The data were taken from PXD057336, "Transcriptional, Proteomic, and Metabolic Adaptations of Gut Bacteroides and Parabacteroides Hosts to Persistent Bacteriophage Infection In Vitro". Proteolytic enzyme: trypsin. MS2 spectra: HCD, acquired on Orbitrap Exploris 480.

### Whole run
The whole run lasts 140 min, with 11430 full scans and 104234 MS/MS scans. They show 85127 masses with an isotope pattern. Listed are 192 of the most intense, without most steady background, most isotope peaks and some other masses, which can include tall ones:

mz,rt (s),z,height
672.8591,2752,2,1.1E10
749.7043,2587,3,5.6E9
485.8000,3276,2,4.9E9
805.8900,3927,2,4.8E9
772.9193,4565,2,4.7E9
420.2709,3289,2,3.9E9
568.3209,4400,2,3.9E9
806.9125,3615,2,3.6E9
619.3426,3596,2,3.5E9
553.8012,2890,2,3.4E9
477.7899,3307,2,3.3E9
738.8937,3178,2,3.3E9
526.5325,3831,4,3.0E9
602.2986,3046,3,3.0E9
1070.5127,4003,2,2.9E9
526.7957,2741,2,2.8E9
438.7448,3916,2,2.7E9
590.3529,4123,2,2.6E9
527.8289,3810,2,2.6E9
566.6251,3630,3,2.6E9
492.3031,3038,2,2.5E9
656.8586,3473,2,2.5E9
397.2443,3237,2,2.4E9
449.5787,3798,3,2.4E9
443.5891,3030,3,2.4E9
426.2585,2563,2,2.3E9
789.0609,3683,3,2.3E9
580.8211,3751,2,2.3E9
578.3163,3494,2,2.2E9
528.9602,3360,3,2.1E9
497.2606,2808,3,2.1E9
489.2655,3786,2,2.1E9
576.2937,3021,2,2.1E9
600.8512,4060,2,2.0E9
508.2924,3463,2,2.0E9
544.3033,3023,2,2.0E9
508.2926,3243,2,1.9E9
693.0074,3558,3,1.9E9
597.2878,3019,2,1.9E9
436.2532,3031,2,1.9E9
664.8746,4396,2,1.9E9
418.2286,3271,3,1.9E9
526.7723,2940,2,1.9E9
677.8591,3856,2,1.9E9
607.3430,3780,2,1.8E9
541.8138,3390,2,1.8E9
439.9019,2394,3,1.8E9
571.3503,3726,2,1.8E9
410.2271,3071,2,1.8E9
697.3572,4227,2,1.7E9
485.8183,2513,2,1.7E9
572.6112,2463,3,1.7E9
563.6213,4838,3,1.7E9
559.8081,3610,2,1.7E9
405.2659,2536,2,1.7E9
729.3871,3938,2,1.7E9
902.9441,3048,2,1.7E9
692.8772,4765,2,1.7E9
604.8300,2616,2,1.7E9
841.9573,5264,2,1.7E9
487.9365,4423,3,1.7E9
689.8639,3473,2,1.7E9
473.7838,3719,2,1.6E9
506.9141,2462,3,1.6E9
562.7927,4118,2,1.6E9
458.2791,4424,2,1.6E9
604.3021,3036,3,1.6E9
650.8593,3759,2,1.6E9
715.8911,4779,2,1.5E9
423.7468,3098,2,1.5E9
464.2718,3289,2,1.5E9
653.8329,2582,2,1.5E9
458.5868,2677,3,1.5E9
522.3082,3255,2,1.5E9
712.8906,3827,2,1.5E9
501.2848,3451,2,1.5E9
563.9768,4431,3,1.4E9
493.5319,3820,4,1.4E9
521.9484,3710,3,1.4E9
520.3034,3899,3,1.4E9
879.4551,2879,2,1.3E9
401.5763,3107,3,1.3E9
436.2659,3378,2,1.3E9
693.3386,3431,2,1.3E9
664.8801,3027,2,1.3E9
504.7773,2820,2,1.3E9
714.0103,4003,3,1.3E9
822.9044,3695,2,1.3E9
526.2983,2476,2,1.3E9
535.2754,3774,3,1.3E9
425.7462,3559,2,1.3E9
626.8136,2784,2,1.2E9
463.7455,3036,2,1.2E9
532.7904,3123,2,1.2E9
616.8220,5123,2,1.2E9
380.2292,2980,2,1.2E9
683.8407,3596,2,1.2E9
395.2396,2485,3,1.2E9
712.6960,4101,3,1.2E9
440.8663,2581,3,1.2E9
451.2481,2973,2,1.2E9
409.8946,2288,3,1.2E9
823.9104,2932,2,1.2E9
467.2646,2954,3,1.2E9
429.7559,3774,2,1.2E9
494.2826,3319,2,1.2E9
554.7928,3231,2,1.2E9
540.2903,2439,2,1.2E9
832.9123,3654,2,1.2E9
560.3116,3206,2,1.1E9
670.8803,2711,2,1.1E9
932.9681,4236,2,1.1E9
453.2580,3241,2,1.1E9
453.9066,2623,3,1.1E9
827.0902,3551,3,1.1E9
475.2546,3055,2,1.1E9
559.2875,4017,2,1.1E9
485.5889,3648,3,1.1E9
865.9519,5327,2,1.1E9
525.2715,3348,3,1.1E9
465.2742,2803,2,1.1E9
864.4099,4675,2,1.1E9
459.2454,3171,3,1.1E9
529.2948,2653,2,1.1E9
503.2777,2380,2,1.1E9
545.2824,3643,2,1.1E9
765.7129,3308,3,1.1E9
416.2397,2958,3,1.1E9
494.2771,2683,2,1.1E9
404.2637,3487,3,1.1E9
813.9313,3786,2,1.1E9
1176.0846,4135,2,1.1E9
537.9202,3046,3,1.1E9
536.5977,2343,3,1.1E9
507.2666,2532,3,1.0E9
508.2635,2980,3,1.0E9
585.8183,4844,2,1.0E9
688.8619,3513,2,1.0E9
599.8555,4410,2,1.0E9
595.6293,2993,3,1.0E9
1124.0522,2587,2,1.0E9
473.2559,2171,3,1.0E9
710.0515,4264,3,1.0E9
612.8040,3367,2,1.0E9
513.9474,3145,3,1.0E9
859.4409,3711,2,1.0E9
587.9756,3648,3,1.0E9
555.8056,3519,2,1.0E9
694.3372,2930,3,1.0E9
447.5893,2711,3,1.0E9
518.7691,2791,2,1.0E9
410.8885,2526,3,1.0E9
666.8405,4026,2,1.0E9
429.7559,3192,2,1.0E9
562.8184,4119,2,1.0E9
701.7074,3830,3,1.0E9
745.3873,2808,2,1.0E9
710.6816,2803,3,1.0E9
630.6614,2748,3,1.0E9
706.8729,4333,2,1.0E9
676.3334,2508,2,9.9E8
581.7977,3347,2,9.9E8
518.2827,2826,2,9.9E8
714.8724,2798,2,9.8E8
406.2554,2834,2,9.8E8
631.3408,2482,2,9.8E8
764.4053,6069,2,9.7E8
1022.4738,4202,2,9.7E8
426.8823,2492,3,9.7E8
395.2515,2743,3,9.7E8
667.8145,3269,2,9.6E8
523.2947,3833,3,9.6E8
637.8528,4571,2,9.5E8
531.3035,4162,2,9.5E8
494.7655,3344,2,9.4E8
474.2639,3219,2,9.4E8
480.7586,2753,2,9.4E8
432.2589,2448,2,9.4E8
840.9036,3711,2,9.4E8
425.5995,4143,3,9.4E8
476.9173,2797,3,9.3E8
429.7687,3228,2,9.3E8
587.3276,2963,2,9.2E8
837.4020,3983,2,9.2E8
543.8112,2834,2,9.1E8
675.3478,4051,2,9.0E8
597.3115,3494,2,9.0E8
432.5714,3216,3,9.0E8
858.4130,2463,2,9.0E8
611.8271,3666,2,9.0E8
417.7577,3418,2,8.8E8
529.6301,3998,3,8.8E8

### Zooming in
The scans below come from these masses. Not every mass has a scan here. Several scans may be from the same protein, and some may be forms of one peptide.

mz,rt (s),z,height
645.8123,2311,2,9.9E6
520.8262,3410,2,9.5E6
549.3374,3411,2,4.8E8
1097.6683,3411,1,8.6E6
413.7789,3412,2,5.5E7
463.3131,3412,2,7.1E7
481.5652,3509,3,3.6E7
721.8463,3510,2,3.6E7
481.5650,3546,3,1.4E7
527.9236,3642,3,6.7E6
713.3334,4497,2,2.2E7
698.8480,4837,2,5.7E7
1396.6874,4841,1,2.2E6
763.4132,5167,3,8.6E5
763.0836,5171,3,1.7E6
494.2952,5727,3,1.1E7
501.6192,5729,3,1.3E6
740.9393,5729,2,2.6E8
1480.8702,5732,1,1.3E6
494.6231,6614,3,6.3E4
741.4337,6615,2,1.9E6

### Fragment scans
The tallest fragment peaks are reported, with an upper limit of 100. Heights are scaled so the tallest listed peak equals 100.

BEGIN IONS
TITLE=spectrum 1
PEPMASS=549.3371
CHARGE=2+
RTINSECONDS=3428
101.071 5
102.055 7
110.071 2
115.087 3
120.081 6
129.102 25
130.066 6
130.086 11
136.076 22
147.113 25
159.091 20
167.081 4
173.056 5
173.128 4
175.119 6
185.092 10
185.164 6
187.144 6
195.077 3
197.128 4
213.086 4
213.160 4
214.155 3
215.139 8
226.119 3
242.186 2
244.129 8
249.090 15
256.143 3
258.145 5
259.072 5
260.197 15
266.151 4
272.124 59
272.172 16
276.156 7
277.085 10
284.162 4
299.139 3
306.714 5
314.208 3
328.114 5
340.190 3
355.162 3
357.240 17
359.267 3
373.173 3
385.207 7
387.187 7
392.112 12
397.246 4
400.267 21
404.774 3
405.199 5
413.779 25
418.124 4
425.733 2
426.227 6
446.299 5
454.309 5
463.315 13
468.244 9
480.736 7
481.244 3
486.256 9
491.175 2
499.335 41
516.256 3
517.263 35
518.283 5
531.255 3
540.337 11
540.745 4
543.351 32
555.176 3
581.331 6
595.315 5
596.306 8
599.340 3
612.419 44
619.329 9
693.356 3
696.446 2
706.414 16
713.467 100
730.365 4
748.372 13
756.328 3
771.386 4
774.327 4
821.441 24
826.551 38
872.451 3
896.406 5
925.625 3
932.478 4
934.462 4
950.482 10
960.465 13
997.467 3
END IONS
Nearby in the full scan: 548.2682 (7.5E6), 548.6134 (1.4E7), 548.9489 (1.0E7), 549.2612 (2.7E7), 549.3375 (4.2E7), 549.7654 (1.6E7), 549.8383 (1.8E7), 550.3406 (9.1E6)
Plausible peptides:
  GDVLTLVKPR (99%)
Interpreted peaks:
175.119  y1+
272.172  y2+
400.267  y3+
499.335  y4+
612.419  y5+
306.714  y5++
713.467  y6+
357.240  y6++
826.551  y7+
413.779  y7++
925.625  y8+
463.315  y8++
173.056  b2+
272.124  b3+
385.207  b4+
486.256  b5+
599.340  b6+
696.446  y6-NH3+
404.774  y7-H2O++
454.309  y8-H2O++
468.244  b5-H2O+
581.331  b6-H2O+
244.129  a3+
540.337  prec-H2O++
185.164  VL-CO internal
187.144  LT-CO internal
197.128  LT-H2O internal
213.160  VL internal
215.139  LT internal
314.208  VLT internal
Likely also present: M(ox)EDYPSVLK [z=2] - y1+ 147.113, y2+ 260.197, b2+ 277.085, y3+ 359.267, b3+ 392.112, y4+ 446.299, y5+ 543.351, b4+ 555.176, y6+ 706.414, y7+ 821.441, y8+ 950.482

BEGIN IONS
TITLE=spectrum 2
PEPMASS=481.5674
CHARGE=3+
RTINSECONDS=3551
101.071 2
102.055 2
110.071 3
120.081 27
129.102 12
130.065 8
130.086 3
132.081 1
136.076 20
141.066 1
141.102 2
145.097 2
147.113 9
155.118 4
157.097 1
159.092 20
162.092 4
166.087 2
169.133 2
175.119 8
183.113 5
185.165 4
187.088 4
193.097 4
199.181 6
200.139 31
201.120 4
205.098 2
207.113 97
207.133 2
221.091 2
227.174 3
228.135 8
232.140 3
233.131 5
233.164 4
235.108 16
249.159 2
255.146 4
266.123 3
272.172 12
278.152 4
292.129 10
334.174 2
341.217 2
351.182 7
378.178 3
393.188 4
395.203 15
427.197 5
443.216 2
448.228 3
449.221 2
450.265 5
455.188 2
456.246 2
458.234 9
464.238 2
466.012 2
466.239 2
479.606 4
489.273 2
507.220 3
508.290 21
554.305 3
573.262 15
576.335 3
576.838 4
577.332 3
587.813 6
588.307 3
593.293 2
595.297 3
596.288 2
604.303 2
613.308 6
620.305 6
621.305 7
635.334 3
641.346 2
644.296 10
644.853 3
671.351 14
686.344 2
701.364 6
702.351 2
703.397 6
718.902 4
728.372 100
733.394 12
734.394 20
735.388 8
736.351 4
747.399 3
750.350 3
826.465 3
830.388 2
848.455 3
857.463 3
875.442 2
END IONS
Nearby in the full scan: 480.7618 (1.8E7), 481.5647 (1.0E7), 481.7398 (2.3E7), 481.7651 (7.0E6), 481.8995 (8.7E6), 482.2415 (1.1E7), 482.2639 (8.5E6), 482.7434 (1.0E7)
Plausible peptides:
  QHSLFWADGEPR (99%)
Interpreted peaks:
175.119  y1+
272.172  y2+
458.234  y4+
573.262  y5+
644.296  y6+
830.388  y7+
266.123  b2+
466.239  b4+
613.308  b5+
255.146  y2-NH3+
448.228  b4-H2O+
595.297  b5-H2O+
596.288  b5-NH3+
427.197  b7-NH3++
101.071  a1+
102.055  imm E
110.071  imm H
120.081  imm F
159.092  imm W
Likely also present: SFGYIYGR [z=2] - y2+ 232.140, b2+ 235.108, b3+ 292.129, y3+ 395.203, b4+ 455.188, y4+ 508.290, y5+ 671.351, y6+ 728.372, y7+ 875.442

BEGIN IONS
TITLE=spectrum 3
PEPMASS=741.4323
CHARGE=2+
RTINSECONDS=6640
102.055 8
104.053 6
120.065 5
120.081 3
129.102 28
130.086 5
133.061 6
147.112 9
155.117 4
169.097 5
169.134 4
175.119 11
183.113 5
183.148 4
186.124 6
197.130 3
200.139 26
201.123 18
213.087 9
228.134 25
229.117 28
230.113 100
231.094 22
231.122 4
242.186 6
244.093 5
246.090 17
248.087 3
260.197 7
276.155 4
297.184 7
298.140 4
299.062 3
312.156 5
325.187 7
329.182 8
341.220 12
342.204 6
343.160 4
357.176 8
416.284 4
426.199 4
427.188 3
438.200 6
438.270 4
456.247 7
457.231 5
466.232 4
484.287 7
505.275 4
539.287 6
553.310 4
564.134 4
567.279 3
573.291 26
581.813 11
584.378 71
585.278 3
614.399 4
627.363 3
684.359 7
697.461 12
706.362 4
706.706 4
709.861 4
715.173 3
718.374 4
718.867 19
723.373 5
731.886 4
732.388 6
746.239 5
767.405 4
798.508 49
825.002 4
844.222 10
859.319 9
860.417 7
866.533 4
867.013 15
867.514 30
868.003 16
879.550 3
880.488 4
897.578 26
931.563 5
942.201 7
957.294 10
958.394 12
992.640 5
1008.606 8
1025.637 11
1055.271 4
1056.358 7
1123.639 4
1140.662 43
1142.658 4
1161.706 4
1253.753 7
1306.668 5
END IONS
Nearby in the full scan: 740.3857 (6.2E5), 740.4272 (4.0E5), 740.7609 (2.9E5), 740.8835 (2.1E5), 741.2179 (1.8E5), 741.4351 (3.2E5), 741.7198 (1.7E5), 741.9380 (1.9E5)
Plausible peptides:
  N(deam)LIDQVTIPAGVLK (98%)
Interpreted peaks:
147.112  y1+
260.197  y2+
416.284  y4+
584.378  y6+
697.461  y7+
798.508  y8+
897.578  y9+
1025.637  y10+
1140.662  y11+
1253.753  y12+
229.117  b2+
342.204  b3+
457.231  b4+
585.278  b5+
684.359  b6+
129.102  y1-H2O+
130.086  y1-NH3+
242.186  y2-H2O+
1008.606  y10-NH3+
1123.639  y11-NH3+
567.279  b5-H2O+
767.405  b7-H2O+
880.488  b8-H2O+
201.123  a2+
228.134  AGV internal
325.187  PAGV internal
329.182  QVT internal
341.220  AGVL internal
343.160  DQV internal
357.176  IDQ internal
438.270  PAGVL internal
456.247  IDQV internal

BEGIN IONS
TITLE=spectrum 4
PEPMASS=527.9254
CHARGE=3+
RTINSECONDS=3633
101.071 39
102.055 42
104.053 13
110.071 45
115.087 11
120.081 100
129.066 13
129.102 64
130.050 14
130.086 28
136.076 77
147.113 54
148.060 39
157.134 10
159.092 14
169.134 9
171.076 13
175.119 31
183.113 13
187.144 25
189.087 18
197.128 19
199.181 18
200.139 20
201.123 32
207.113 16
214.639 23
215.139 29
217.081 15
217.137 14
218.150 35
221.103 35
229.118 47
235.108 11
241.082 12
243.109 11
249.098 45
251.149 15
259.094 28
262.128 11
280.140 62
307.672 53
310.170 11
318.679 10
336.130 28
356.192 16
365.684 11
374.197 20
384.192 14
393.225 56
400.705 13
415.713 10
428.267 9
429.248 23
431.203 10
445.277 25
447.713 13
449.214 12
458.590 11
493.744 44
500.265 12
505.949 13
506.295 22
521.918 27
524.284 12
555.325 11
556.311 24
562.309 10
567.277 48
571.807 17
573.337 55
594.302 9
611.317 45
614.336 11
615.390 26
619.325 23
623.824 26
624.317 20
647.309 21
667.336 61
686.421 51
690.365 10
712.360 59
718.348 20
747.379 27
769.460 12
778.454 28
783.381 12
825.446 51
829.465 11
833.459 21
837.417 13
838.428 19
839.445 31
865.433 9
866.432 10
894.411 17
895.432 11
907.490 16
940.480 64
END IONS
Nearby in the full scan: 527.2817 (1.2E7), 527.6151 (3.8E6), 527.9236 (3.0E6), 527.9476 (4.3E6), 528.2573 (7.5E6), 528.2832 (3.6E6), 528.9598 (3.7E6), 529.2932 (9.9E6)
Plausible peptides:
  (pyro)-QHSLFWADGEPRR (99%)
Interpreted peaks:
175.119  y1+
214.639  y3++
614.336  y5+
307.672  y5++
400.705  y7++
493.744  y8++
567.277  y9++
623.824  y10++
667.336  y11++
249.098  b2+
336.130  b3+
449.214  b4+
783.381  y7-NH3+
431.203  b4-H2O+
221.103  a2+
521.918  prec-H2O+++
101.071  imm Q
102.055  imm E
110.071  imm H
120.081  imm F
159.092  imm W
Likely also present: AAHLPEQM(ox)IQNIAK [z=3] - y1+ 147.113, y2+ 218.150, b3+ 280.140, b4+ 393.225, y4+ 445.277, y5+ 573.337, y6+ 686.421, b7+ 747.379, y7+ 833.459, b8+ 894.411

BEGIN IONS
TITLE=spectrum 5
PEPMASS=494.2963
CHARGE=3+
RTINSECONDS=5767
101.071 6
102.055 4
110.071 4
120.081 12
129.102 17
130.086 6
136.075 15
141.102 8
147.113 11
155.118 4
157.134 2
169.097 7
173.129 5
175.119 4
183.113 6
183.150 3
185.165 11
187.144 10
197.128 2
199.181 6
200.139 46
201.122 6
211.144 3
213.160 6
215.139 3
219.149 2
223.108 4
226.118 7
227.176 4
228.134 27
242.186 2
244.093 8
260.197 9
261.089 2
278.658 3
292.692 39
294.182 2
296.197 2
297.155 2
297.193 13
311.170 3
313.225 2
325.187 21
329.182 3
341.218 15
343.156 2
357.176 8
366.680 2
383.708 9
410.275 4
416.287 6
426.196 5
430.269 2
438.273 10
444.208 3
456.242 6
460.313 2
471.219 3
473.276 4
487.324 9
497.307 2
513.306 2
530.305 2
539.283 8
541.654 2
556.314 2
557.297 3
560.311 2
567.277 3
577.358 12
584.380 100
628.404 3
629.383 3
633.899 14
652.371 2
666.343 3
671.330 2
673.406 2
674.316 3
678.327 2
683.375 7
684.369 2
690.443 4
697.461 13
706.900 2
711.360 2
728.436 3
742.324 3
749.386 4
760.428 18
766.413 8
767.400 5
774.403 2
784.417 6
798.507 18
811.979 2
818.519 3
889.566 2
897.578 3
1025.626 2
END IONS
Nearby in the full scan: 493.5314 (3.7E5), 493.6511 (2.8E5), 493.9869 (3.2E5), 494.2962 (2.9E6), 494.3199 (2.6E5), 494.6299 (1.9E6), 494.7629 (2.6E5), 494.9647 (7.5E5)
Against scan 3, the neutral mass is about 0.98 Da lighter. Shared peaks include scan 3's y1+, y2+, y4+, y6+, y7+, y8+, y9+ and y10+. Moved by the same mass: scan 3's b2+ to 228.134, b3+ to 341.218, b4+ to 456.242, b6+ to 683.375.
Plausible peptides:
  NLIDQVTIPAGVLK (99%)
Interpreted peaks:
147.113  y1+
260.197  y2+
416.287  y4+
487.324  y5+
584.380  y6+
292.692  y6++
697.461  y7+
798.507  y8+
897.578  y9+
1025.626  y10+
228.134  b2+
341.218  b3+
456.242  b4+
683.375  b6+
784.417  b7+
129.102  y1-H2O+
130.086  y1-NH3+
242.186  y2-H2O+
567.277  b5-NH3+
666.343  b6-NH3+
766.413  b7-H2O+
767.400  b7-NH3+
200.139  a2+
313.225  a3+
141.102  PA-CO internal
169.097  PA internal
173.129  VT-CO internal
183.113  VT-H2O internal
183.150  IP-CO internal
185.165  VL-CO internal
187.144  TI-CO internal
197.128  TI-H2O internal
199.181  LI-CO internal
201.122  VT internal
211.144  IP internal
213.160  VL internal
215.139  TI internal
226.118  PAG internal
227.176  LI internal
244.093  DQ internal
311.170  QVT-H2O internal
325.187  PAGV internal
329.182  QVT internal
357.176  IDQ internal
438.273  PAGVL internal
444.208  DQVT internal
101.071  imm Q

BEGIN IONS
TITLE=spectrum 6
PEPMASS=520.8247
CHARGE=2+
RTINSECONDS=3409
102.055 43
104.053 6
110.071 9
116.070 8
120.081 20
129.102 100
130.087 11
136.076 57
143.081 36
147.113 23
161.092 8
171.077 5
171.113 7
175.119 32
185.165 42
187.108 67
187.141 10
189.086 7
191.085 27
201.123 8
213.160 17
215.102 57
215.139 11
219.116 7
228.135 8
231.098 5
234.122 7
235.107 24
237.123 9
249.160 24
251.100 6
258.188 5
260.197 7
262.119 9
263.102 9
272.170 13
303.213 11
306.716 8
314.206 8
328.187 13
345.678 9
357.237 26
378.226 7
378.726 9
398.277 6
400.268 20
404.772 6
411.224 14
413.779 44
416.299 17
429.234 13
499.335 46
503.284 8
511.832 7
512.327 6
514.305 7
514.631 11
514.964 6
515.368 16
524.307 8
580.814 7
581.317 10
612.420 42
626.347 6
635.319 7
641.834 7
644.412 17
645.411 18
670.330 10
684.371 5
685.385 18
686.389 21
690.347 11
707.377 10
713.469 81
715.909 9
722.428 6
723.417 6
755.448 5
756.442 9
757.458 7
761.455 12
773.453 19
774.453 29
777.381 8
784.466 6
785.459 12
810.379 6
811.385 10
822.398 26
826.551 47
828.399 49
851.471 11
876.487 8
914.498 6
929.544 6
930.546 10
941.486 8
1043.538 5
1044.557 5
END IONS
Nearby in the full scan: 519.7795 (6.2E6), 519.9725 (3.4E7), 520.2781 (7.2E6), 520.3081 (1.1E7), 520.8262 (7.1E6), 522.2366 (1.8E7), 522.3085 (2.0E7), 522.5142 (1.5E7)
Compared with scan 1, this peptide measures about 57.02 Da lighter. The two peak together, so the shorter may have broken off the longer in the ion source. Shared peaks include that scan's y3+, y4+, y5+, y5++, y6+, y6++, y7+ and y7++. Shifted by that mass: scan 1's b3+ to 215.102 (b2+ here), b4+ to 328.187 (b3+ here), b5+ to 429.234 (b4+ here).
Plausible peptides:
  DVLTLVKPR (99%)
Interpreted peaks:
175.119  y1+
272.170  y2+
400.268  y3+
499.335  y4+
612.420  y5+
306.716  y5++
713.469  y6+
357.237  y6++
826.551  y7+
413.779  y7++
215.102  b2+
328.187  b3+
429.234  b4+
404.772  y7-H2O++
411.224  b4-H2O+
524.307  b5-H2O+
187.108  a2+
314.206  VLT internal

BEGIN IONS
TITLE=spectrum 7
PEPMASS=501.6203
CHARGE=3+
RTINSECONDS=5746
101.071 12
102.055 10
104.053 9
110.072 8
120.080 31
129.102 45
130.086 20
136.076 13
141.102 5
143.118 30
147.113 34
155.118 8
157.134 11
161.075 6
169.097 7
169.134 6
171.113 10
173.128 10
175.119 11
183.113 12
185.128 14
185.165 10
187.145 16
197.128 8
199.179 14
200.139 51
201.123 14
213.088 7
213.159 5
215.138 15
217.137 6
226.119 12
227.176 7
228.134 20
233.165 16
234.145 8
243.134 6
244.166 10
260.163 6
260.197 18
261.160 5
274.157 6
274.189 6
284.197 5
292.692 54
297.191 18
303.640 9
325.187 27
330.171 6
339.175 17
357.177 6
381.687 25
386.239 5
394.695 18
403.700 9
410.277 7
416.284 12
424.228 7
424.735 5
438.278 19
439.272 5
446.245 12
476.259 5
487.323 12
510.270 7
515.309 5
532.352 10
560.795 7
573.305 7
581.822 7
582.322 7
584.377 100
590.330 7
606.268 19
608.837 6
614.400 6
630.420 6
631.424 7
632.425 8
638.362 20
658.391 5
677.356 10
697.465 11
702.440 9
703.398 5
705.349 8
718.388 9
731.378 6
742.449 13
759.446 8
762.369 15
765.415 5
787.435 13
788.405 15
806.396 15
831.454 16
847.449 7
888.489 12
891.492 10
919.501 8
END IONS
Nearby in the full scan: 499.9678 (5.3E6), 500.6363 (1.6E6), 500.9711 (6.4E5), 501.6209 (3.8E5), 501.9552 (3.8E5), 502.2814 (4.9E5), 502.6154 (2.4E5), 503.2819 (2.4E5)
Relative to scan 5, the neutral mass is about 21.97 Da heavier. Recurring here: scan 5's b2+, y1+, y2+, y4+, y5+, y6+, y6++ and y7+. Moved by the same mass: that scan's b6+ to 705.349, b7+ to 806.396.
Plausible peptides:
  NLIDQVTIPAGVLK with a sodium ion in place of a proton (+21.982 Da); the site is not settled (90%)
Interpreted peaks:
147.113  y1+
260.197  y2+
416.284  y4+
487.323  y5+
244.166  y5++
584.377  y6+
292.692  y6++
697.465  y7+
581.822  y11++
638.362  y12++
228.134  b2+
705.349  b6+
806.396  b7+
919.501  b8+
129.102  y1-H2O+
130.086  y1-NH3+
573.305  y11-NH3++
788.405  b7-H2O+
200.139  a2+
677.356  a6+
891.492  a8+
226.119  PAG internal
325.187  PAGV internal
101.071  imm Q
582.322  y11++ iso1

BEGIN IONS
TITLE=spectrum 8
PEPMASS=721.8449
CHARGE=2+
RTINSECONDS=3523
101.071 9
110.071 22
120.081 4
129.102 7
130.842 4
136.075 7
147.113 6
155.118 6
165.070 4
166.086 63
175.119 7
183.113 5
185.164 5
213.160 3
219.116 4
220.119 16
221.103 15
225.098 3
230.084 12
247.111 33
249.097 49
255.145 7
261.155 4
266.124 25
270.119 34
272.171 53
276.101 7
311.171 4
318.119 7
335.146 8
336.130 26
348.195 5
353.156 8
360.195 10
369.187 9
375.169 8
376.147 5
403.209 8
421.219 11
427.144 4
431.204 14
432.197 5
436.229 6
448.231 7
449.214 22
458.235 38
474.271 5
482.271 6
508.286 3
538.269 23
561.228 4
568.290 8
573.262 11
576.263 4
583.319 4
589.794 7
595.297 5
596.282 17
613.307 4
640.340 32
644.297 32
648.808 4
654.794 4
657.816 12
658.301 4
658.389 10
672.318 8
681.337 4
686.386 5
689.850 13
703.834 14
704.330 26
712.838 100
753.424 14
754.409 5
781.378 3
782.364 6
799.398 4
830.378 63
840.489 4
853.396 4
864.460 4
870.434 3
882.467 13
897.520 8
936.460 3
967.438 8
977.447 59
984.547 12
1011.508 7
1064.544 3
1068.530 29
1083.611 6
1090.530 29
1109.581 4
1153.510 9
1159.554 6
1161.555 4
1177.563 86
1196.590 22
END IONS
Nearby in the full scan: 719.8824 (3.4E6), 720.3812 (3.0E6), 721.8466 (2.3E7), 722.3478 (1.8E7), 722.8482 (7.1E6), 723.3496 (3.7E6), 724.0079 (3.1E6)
Same neutral mass as scan 2, at another charge and at about the same time. Recurring here: that scan's b2+, b5+, y1+, y2+, y4+, y5+, y6+ and y7+.
Plausible peptides:
  QHSLFWADGEPR (99%)
Interpreted peaks:
175.119  y1+
272.171  y2+
458.235  y4+
573.262  y5+
644.297  y6+
830.378  y7+
977.447  y8+
1090.530  y9+
1177.563  y10+
657.816  y11++
266.124  b2+
353.156  b3+
613.307  b5+
255.145  y2-NH3+
1159.554  y10-H2O+
648.808  y11-H2O++
249.097  b2-NH3+
335.146  b3-H2O+
336.130  b3-NH3+
448.231  b4-H2O+
449.214  b4-NH3+
595.297  b5-H2O+
596.282  b5-NH3+
781.378  b6-H2O+
782.364  b6-NH3+
853.396  b7-NH3+
967.438  b8-H2O+
1153.510  b10-H2O+
101.071  a1+
712.838  prec-H2O++
225.098  HS internal
110.071  imm H
120.081  imm F
Likely also present: VM(ox)QGEEIGTLVHN [z=2] - b2+ 247.111, y2+ 270.119, y3+ 369.187, b3+ 375.169, y4+ 482.271, y5+ 583.319, y6+ 640.340, y7+ 753.424, y8+ 882.467, y9+ 1011.508, y10+ 1068.530, y11+ 1196.590

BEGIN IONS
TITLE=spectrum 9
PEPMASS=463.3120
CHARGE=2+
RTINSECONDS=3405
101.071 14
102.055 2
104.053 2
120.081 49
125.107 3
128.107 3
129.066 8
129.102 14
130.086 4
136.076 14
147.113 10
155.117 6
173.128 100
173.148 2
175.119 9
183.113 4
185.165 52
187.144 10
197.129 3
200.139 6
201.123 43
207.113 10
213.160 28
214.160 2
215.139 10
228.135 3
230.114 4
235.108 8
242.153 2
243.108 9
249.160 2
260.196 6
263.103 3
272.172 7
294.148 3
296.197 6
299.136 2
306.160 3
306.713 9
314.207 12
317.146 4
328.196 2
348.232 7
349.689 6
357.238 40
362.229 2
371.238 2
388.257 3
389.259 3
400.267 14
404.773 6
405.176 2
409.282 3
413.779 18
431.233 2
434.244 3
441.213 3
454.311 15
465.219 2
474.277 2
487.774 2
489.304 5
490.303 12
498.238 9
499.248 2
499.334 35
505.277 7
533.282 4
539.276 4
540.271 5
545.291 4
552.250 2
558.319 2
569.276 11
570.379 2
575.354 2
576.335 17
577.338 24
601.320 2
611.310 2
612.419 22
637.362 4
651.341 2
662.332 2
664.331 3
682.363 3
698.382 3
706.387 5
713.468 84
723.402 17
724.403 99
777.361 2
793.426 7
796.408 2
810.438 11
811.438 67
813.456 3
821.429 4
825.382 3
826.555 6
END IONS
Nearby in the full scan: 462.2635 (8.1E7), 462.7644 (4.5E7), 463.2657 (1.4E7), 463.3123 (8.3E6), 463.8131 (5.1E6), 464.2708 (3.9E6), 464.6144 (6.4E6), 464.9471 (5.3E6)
Relative to scan 6, the neutral mass is about 115.03 Da lighter. The two peak together, so the shorter may have broken off the longer in the ion source. Recurring here: scan 6's y3+, y4+, y5+, y5++, y6+, y6++, y7+ and y7++. Moved by the same mass: scan 6's b3+ to 213.160 (b2+ here), b4+ to 314.207 (b3+ here).
Plausible peptides:
  VLTLVKPR (99%)
Interpreted peaks:
175.119  y1+
272.172  y2+
400.267  y3+
499.334  y4+
612.419  y5+
306.713  y5++
713.468  y6+
357.238  y6++
826.555  y7+
413.779  y7++
213.160  b2+
314.207  b3+
348.232  y6-H2O++
404.773  y7-H2O++
296.197  b3-H2O+
409.282  b4-H2O+
185.165  a2+
454.311  prec-H2O++

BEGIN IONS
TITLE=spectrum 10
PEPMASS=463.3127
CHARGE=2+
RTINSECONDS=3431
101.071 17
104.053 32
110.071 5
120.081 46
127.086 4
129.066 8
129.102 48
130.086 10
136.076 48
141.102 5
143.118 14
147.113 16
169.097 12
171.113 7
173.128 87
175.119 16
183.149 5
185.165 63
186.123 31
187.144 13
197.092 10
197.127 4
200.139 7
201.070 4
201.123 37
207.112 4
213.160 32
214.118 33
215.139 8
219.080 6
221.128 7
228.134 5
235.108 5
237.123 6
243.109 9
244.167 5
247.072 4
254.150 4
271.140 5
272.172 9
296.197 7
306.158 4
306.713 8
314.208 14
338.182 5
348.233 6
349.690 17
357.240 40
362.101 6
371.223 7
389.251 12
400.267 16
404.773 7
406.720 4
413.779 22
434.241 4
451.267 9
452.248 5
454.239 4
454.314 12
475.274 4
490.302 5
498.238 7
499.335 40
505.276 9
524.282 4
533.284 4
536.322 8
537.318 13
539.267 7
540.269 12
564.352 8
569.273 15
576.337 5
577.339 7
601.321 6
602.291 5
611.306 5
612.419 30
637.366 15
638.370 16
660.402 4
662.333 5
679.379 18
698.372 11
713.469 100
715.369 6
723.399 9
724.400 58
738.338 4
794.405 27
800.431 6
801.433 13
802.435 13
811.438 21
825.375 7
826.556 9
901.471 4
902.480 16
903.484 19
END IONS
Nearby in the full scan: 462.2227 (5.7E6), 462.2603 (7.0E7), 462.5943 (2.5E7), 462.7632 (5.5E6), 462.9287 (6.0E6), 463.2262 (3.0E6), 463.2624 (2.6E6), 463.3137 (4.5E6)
The same precursor as scan 9 and at about the same time. Recurring here: scan 9's y3+, y4+, y5+, y5++, y6+, y6++, y7+ and y7++.
Plausible peptides:
  VLTLVKPR (99%)
Interpreted peaks:
175.119  y1+
272.172  y2+
400.267  y3+
499.335  y4+
612.419  y5+
306.713  y5++
713.469  y6+
357.240  y6++
826.556  y7+
413.779  y7++
213.160  b2+
314.208  b3+
348.233  y6-H2O++
404.773  y7-H2O++
296.197  b3-H2O+
185.165  a2+

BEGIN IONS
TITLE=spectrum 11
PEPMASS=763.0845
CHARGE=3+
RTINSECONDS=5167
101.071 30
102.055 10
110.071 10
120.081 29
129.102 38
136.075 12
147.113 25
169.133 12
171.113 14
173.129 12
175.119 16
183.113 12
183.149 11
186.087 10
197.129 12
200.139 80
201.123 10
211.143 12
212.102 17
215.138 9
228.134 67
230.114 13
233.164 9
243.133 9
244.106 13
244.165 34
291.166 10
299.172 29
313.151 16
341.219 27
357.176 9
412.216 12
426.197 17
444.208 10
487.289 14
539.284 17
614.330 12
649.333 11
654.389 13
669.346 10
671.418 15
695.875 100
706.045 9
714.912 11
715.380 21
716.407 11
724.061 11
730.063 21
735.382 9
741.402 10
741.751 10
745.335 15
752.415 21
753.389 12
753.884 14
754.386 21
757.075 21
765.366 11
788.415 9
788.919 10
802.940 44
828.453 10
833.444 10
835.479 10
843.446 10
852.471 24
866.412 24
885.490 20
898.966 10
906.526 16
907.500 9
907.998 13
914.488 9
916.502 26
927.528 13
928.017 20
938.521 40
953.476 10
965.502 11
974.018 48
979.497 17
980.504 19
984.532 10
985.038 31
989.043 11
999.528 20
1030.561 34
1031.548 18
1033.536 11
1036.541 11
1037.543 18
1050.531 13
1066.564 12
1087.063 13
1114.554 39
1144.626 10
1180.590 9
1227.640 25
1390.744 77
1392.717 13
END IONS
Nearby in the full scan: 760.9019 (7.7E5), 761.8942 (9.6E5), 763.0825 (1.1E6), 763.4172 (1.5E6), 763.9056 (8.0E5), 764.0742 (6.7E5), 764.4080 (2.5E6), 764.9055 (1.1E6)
Compared with scan 5, the neutral mass is about 806.36 Da heavier. The peaks in common include that scan's b2+ and b3+. Shifted by that mass, divided by the ion's charge: that scan's y1+ to 953.476 (y8+ here), y2+ to 1066.564 (y9+ here), y6+ to 1390.744 (y13+ here), y6++ to 695.875 (y13++ here).
Plausible peptides:
  NLIDQVTIPAGVLKTNQSYGR (99%)
Interpreted peaks:
175.119  y1+
953.476  y8+
1066.564  y9+
1390.744  y13+
695.875  y13++
752.415  y14++
802.940  y15++
852.471  y16++
916.502  y17++
974.018  y18++
1030.561  y19++
228.134  b2+
341.219  b3+
907.500  y17-H2O++
907.998  y17-NH3++
965.502  y18-NH3++
938.521  b18-NH3++
200.139  a2+
757.075  prec-H2O+++
357.176  IDQ internal
444.208  DQVT internal
101.071  imm Q
136.075  imm Y
Likely also present: IGKLDNGLTYYIR [z=2] - b2+ 171.113, y4+ 614.330, y5+ 715.380, y8+ 999.528, y9+ 1114.554, y10+ 1227.640

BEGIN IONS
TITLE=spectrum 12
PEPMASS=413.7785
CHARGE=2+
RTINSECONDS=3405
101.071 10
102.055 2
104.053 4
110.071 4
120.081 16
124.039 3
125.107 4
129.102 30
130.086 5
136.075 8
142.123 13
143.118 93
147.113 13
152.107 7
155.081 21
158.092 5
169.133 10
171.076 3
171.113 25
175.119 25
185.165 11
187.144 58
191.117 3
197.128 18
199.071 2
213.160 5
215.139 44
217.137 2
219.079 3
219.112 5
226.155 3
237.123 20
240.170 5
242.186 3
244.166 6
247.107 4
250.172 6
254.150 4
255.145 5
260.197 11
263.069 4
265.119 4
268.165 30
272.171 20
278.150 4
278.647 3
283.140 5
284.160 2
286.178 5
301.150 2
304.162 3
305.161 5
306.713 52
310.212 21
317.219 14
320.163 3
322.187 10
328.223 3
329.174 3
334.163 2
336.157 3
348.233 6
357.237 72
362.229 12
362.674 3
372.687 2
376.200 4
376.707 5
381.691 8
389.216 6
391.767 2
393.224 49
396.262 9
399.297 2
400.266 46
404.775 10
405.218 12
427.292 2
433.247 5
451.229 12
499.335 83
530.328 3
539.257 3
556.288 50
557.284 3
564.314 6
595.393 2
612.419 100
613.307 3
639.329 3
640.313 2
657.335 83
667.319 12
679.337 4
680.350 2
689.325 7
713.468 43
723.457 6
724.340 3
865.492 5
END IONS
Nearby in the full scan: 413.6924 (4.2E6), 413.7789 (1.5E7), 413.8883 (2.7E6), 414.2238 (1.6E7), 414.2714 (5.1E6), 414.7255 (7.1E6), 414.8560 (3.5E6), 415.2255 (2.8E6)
Relative to scan 9, the neutral mass is about 99.07 Da lighter. The two peak together, so the shorter may have broken off the longer in the ion source. Shared peaks include scan 9's y1+, y2+, y3+, y4+, y5+, y5++, y6+ and y6++. Shifted by that mass: that scan's b3+ to 215.139 (b2+ here).
Plausible peptides:
  LTLVKPR (99%)
Interpreted peaks:
175.119  y1+
272.171  y2+
400.266  y3+
499.335  y4+
250.172  y4++
612.419  y5+
306.713  y5++
713.468  y6+
357.237  y6++
215.139  b2+
328.223  b3+
427.292  b4+
158.092  y1-NH3+
255.145  y2-NH3+
595.393  y5-NH3+
348.233  y6-H2O++
197.128  b2-H2O+
310.212  b3-H2O+
187.144  a2+
399.297  a4+
404.775  prec-H2O++
185.165  LV-CO internal
213.160  LV internal
226.155  KP internal

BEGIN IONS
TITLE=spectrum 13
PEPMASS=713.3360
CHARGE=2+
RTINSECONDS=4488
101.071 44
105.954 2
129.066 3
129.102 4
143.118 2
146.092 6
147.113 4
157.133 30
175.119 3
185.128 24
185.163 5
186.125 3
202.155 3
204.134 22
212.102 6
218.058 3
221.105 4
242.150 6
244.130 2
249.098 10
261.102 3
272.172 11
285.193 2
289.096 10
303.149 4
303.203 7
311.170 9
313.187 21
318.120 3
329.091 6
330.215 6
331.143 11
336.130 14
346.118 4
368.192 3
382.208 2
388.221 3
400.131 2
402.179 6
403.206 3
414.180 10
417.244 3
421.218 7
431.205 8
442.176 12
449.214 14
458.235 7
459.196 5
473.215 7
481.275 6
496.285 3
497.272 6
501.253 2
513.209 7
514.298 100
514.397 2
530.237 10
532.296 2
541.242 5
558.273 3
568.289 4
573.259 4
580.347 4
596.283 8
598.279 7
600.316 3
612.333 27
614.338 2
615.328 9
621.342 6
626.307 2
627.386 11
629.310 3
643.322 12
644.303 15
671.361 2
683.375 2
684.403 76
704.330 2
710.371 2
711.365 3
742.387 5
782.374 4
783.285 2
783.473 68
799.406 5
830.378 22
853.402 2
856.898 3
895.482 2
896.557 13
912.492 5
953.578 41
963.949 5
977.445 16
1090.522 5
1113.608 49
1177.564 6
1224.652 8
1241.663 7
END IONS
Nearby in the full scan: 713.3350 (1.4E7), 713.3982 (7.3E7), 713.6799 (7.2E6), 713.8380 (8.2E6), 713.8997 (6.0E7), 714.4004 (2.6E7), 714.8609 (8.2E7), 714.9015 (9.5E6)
Compared with scan 8, the neutral mass is about 17.02 Da lighter. Shared peaks include scan 8's y2+, y4+, y5+, y6+, y7+, y8+, y9+ and y10+. Moved by the same mass: that scan's b3+ to 336.130, b5+ to 596.283.
Plausible peptides:
  (pyro)-QHSLFWADGEPR (90%)
Interpreted peaks:
175.119  y1+
272.172  y2+
458.235  y4+
573.259  y5+
644.303  y6+
830.378  y7+
977.445  y8+
1090.522  y9+
1177.564  y10+
249.098  b2+
336.130  b3+
449.214  b4+
596.283  b5+
853.402  b7+
318.120  b3-H2O+
431.205  b4-H2O+
221.105  a2+
421.218  a4+
568.289  a5+
704.330  prec-H2O++
101.071  imm Q
Likely also present: ALQC(cam)GIVGLPNVGK [z=2] - y1+ 147.113, b2+ 185.128, y2+ 204.134, y3+ 303.203, b3+ 313.187, y4+ 417.244, b4+ 473.215, y5+ 514.298, b5+ 530.237, y6+ 627.386, b6+ 643.322, y7+ 684.403, b7+ 742.387, y8+ 783.473, y9+ 896.557, b9+ 912.492, y10+ 953.578, y11+ 1113.608, y12+ 1241.663

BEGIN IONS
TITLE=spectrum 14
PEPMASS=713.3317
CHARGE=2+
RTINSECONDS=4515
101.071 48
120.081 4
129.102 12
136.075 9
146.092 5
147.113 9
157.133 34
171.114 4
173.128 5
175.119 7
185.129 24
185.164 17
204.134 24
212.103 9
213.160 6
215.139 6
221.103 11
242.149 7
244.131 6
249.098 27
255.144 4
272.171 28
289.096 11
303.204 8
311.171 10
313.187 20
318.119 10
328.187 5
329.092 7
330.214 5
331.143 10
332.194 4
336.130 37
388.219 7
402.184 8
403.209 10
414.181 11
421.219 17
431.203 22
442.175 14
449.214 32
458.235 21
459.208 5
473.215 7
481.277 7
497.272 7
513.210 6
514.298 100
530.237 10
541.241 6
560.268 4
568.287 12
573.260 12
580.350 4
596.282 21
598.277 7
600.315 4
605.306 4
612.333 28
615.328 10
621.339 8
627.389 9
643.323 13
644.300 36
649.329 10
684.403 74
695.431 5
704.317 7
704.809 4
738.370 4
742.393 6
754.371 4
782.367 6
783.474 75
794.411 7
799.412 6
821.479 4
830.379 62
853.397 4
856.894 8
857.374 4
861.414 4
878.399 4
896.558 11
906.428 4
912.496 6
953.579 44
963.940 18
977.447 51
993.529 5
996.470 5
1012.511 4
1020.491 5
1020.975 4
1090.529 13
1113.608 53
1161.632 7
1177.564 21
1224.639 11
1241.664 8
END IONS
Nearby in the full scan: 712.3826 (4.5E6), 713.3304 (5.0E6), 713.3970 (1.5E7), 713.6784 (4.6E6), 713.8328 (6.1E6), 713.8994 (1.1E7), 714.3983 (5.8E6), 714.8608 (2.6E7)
Same precursor as scan 13 and at about the same time. Shared peaks include that scan's y2+, y4+, y5+, y6+, y7+, y8+, y9+ and y10+.
Plausible peptides:
  (pyro)-QHSLFWADGEPR (99%)
Interpreted peaks:
175.119  y1+
272.171  y2+
458.235  y4+
573.260  y5+
644.300  y6+
830.379  y7+
977.447  y8+
1090.529  y9+
1177.564  y10+
249.098  b2+
336.130  b3+
449.214  b4+
596.282  b5+
782.367  b6+
853.397  b7+
255.144  y2-NH3+
318.119  b3-H2O+
431.203  b4-H2O+
221.103  a2+
421.219  a4+
568.287  a5+
754.371  a6+
101.071  imm Q
120.081  imm F
Likely also present: ALQC(cam)GIVGLPNVGK [z=2] - y1+ 147.113, b2+ 185.129, y2+ 204.134, y3+ 303.204, b3+ 313.187, b4+ 473.215, y5+ 514.298, b5+ 530.237, b6+ 643.323, y7+ 684.403, b7+ 742.393, y8+ 783.474, b8+ 799.412, y9+ 896.558, b9+ 912.496, y10+ 953.579, y11+ 1113.608, y12+ 1241.664

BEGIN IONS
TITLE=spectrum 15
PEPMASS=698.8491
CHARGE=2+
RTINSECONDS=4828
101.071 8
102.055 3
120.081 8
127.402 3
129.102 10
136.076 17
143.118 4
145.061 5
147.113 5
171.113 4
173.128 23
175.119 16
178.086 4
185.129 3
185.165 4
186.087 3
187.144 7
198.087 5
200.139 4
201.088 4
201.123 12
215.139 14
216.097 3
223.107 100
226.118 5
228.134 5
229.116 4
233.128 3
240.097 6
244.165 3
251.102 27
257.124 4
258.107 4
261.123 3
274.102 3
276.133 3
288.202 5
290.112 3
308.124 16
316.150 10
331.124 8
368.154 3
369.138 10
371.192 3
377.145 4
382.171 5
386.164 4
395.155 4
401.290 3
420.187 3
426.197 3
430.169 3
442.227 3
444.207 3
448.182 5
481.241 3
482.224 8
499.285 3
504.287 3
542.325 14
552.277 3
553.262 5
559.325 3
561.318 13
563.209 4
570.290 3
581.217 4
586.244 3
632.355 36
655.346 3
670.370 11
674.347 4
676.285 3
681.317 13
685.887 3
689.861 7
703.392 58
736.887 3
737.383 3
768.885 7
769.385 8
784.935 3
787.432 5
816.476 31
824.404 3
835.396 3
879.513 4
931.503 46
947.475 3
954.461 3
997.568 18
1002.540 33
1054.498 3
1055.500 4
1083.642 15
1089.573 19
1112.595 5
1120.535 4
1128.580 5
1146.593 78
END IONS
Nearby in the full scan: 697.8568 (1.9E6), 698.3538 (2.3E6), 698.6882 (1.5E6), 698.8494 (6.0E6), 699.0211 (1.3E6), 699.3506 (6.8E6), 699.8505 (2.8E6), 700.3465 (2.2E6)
Plausible peptides:
  SYGSADLAAC(cam)LLR (99%)
Interpreted peaks:
175.119  y1+
288.202  y2+
401.290  y3+
561.318  y4+
632.355  y5+
703.392  y6+
816.476  y7+
931.503  y8+
1002.540  y9+
1089.573  y10+
1146.593  y11+
251.102  b2+
308.124  b3+
395.155  b4+
581.217  b6+
1128.580  y11-H2O+
290.112  b3-H2O+
377.145  b4-H2O+
448.182  b5-H2O+
563.209  b6-H2O+
223.107  a2+
145.061  GS internal
185.129  LA internal
198.087  GSA-H2O internal
201.123  DL-CO internal
216.097  GSA internal
229.116  DL internal
274.102  SAD internal
331.124  GSAD internal
371.192  ADLA internal
136.076  imm Y

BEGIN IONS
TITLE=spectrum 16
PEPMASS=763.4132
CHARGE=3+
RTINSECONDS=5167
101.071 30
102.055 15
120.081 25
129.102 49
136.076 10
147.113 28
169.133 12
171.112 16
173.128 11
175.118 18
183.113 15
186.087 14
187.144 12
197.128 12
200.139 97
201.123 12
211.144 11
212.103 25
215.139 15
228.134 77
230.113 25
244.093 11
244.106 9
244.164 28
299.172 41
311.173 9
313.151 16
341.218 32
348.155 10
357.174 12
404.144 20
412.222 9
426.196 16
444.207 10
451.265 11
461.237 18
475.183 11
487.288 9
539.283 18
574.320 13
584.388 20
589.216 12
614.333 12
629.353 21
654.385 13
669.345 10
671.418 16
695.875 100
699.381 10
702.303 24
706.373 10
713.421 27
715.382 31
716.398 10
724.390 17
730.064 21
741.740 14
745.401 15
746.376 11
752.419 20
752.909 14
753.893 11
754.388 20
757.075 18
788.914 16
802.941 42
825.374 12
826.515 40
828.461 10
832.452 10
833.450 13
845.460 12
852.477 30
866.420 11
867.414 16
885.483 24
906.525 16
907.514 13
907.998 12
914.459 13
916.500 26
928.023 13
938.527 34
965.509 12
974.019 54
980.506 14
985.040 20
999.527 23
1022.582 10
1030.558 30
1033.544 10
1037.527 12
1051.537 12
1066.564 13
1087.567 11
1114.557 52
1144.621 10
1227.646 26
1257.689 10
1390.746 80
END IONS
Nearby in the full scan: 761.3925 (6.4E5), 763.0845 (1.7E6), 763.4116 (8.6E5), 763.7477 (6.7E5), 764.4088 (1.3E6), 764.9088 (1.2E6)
Plausible peptides:
  NLIDQVTIPAGVLKTNQSYGR with an M+1 precursor (90%)
Interpreted peaks:
175.118  y1+
1066.564  y9+
1390.746  y13+
695.875  y13++
752.419  y14++
802.941  y15++
852.477  y16++
916.500  y17++
974.019  y18++
1030.558  y19++
228.134  b2+
341.218  b3+
574.320  y10-H2O++
907.998  y17-NH3++
965.509  y18-NH3++
200.139  a2+
757.075  prec-H2O+++
357.174  IDQ internal
444.207  DQVT internal
101.071  imm Q
136.076  imm Y

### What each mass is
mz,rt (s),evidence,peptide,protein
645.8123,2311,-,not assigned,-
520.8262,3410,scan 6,DVLTLVKPR,Lamin tail domain-containing protein (A0A415A8L3)
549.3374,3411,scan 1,GDVLTLVKPR,Lamin tail domain-containing protein (A0A415A8L3)
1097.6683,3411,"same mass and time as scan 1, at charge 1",GDVLTLVKPR,Lamin tail domain-containing protein (A0A415A8L3)
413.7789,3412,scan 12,LTLVKPR,Lamin tail domain-containing protein (A0A415A8L3)
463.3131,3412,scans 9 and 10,VLTLVKPR,Lamin tail domain-containing protein (A0A415A8L3)
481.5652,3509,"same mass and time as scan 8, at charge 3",QHSLFWADGEPR,Lamin tail domain-containing protein (A0A415A8L3)
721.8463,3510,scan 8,QHSLFWADGEPR,Lamin tail domain-containing protein (A0A415A8L3)
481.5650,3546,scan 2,QHSLFWADGEPR,Lamin tail domain-containing protein (A0A415A8L3)
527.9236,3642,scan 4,(pyro)-QHSLFWADGEPRR,Lamin tail domain-containing protein (A0A415A8L3)
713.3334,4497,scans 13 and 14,(pyro)-QHSLFWADGEPR,Lamin tail domain-containing protein (A0A415A8L3)
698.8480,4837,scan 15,SYGSADLAAC(cam)LLR,Lamin tail domain-containing protein (A0A415A8L3)
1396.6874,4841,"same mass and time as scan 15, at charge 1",SYGSADLAAC(cam)LLR,Lamin tail domain-containing protein (A0A415A8L3)
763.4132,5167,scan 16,NLIDQVTIPAGVLKTNQSYGR with an M+1 precursor,Lamin tail domain-containing protein (A0A415A8L3)
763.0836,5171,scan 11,NLIDQVTIPAGVLKTNQSYGR,Lamin tail domain-containing protein (A0A415A8L3)
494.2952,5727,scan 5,NLIDQVTIPAGVLK,Lamin tail domain-containing protein (A0A415A8L3)
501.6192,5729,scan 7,NLIDQVTIPAGVLK with a sodium ion in place of a proton (+21.982 Da) (unlocalised),Lamin tail domain-containing protein (A0A415A8L3)
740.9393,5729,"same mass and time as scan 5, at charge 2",NLIDQVTIPAGVLK,Lamin tail domain-containing protein (A0A415A8L3)
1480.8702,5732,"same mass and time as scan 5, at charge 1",NLIDQVTIPAGVLK,Lamin tail domain-containing protein (A0A415A8L3)
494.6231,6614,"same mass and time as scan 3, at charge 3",N(deam)LIDQVTIPAGVLK,Lamin tail domain-containing protein (A0A415A8L3)
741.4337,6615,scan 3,N(deam)LIDQVTIPAGVLK,Lamin tail domain-containing protein (A0A415A8L3)

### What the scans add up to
- Scans 1, 2, 3, 4, 5, 6, 7, 8, 9, 10, 11, 12, 13, 14, 15 and 16: 9 peptides of Lamin tail domain-containing protein (DWX27_04505, A0A415A8L3, Bacteroides intestinalis). These scans cover residues 61-73, 89-111 and 136-156 of its 310 residues.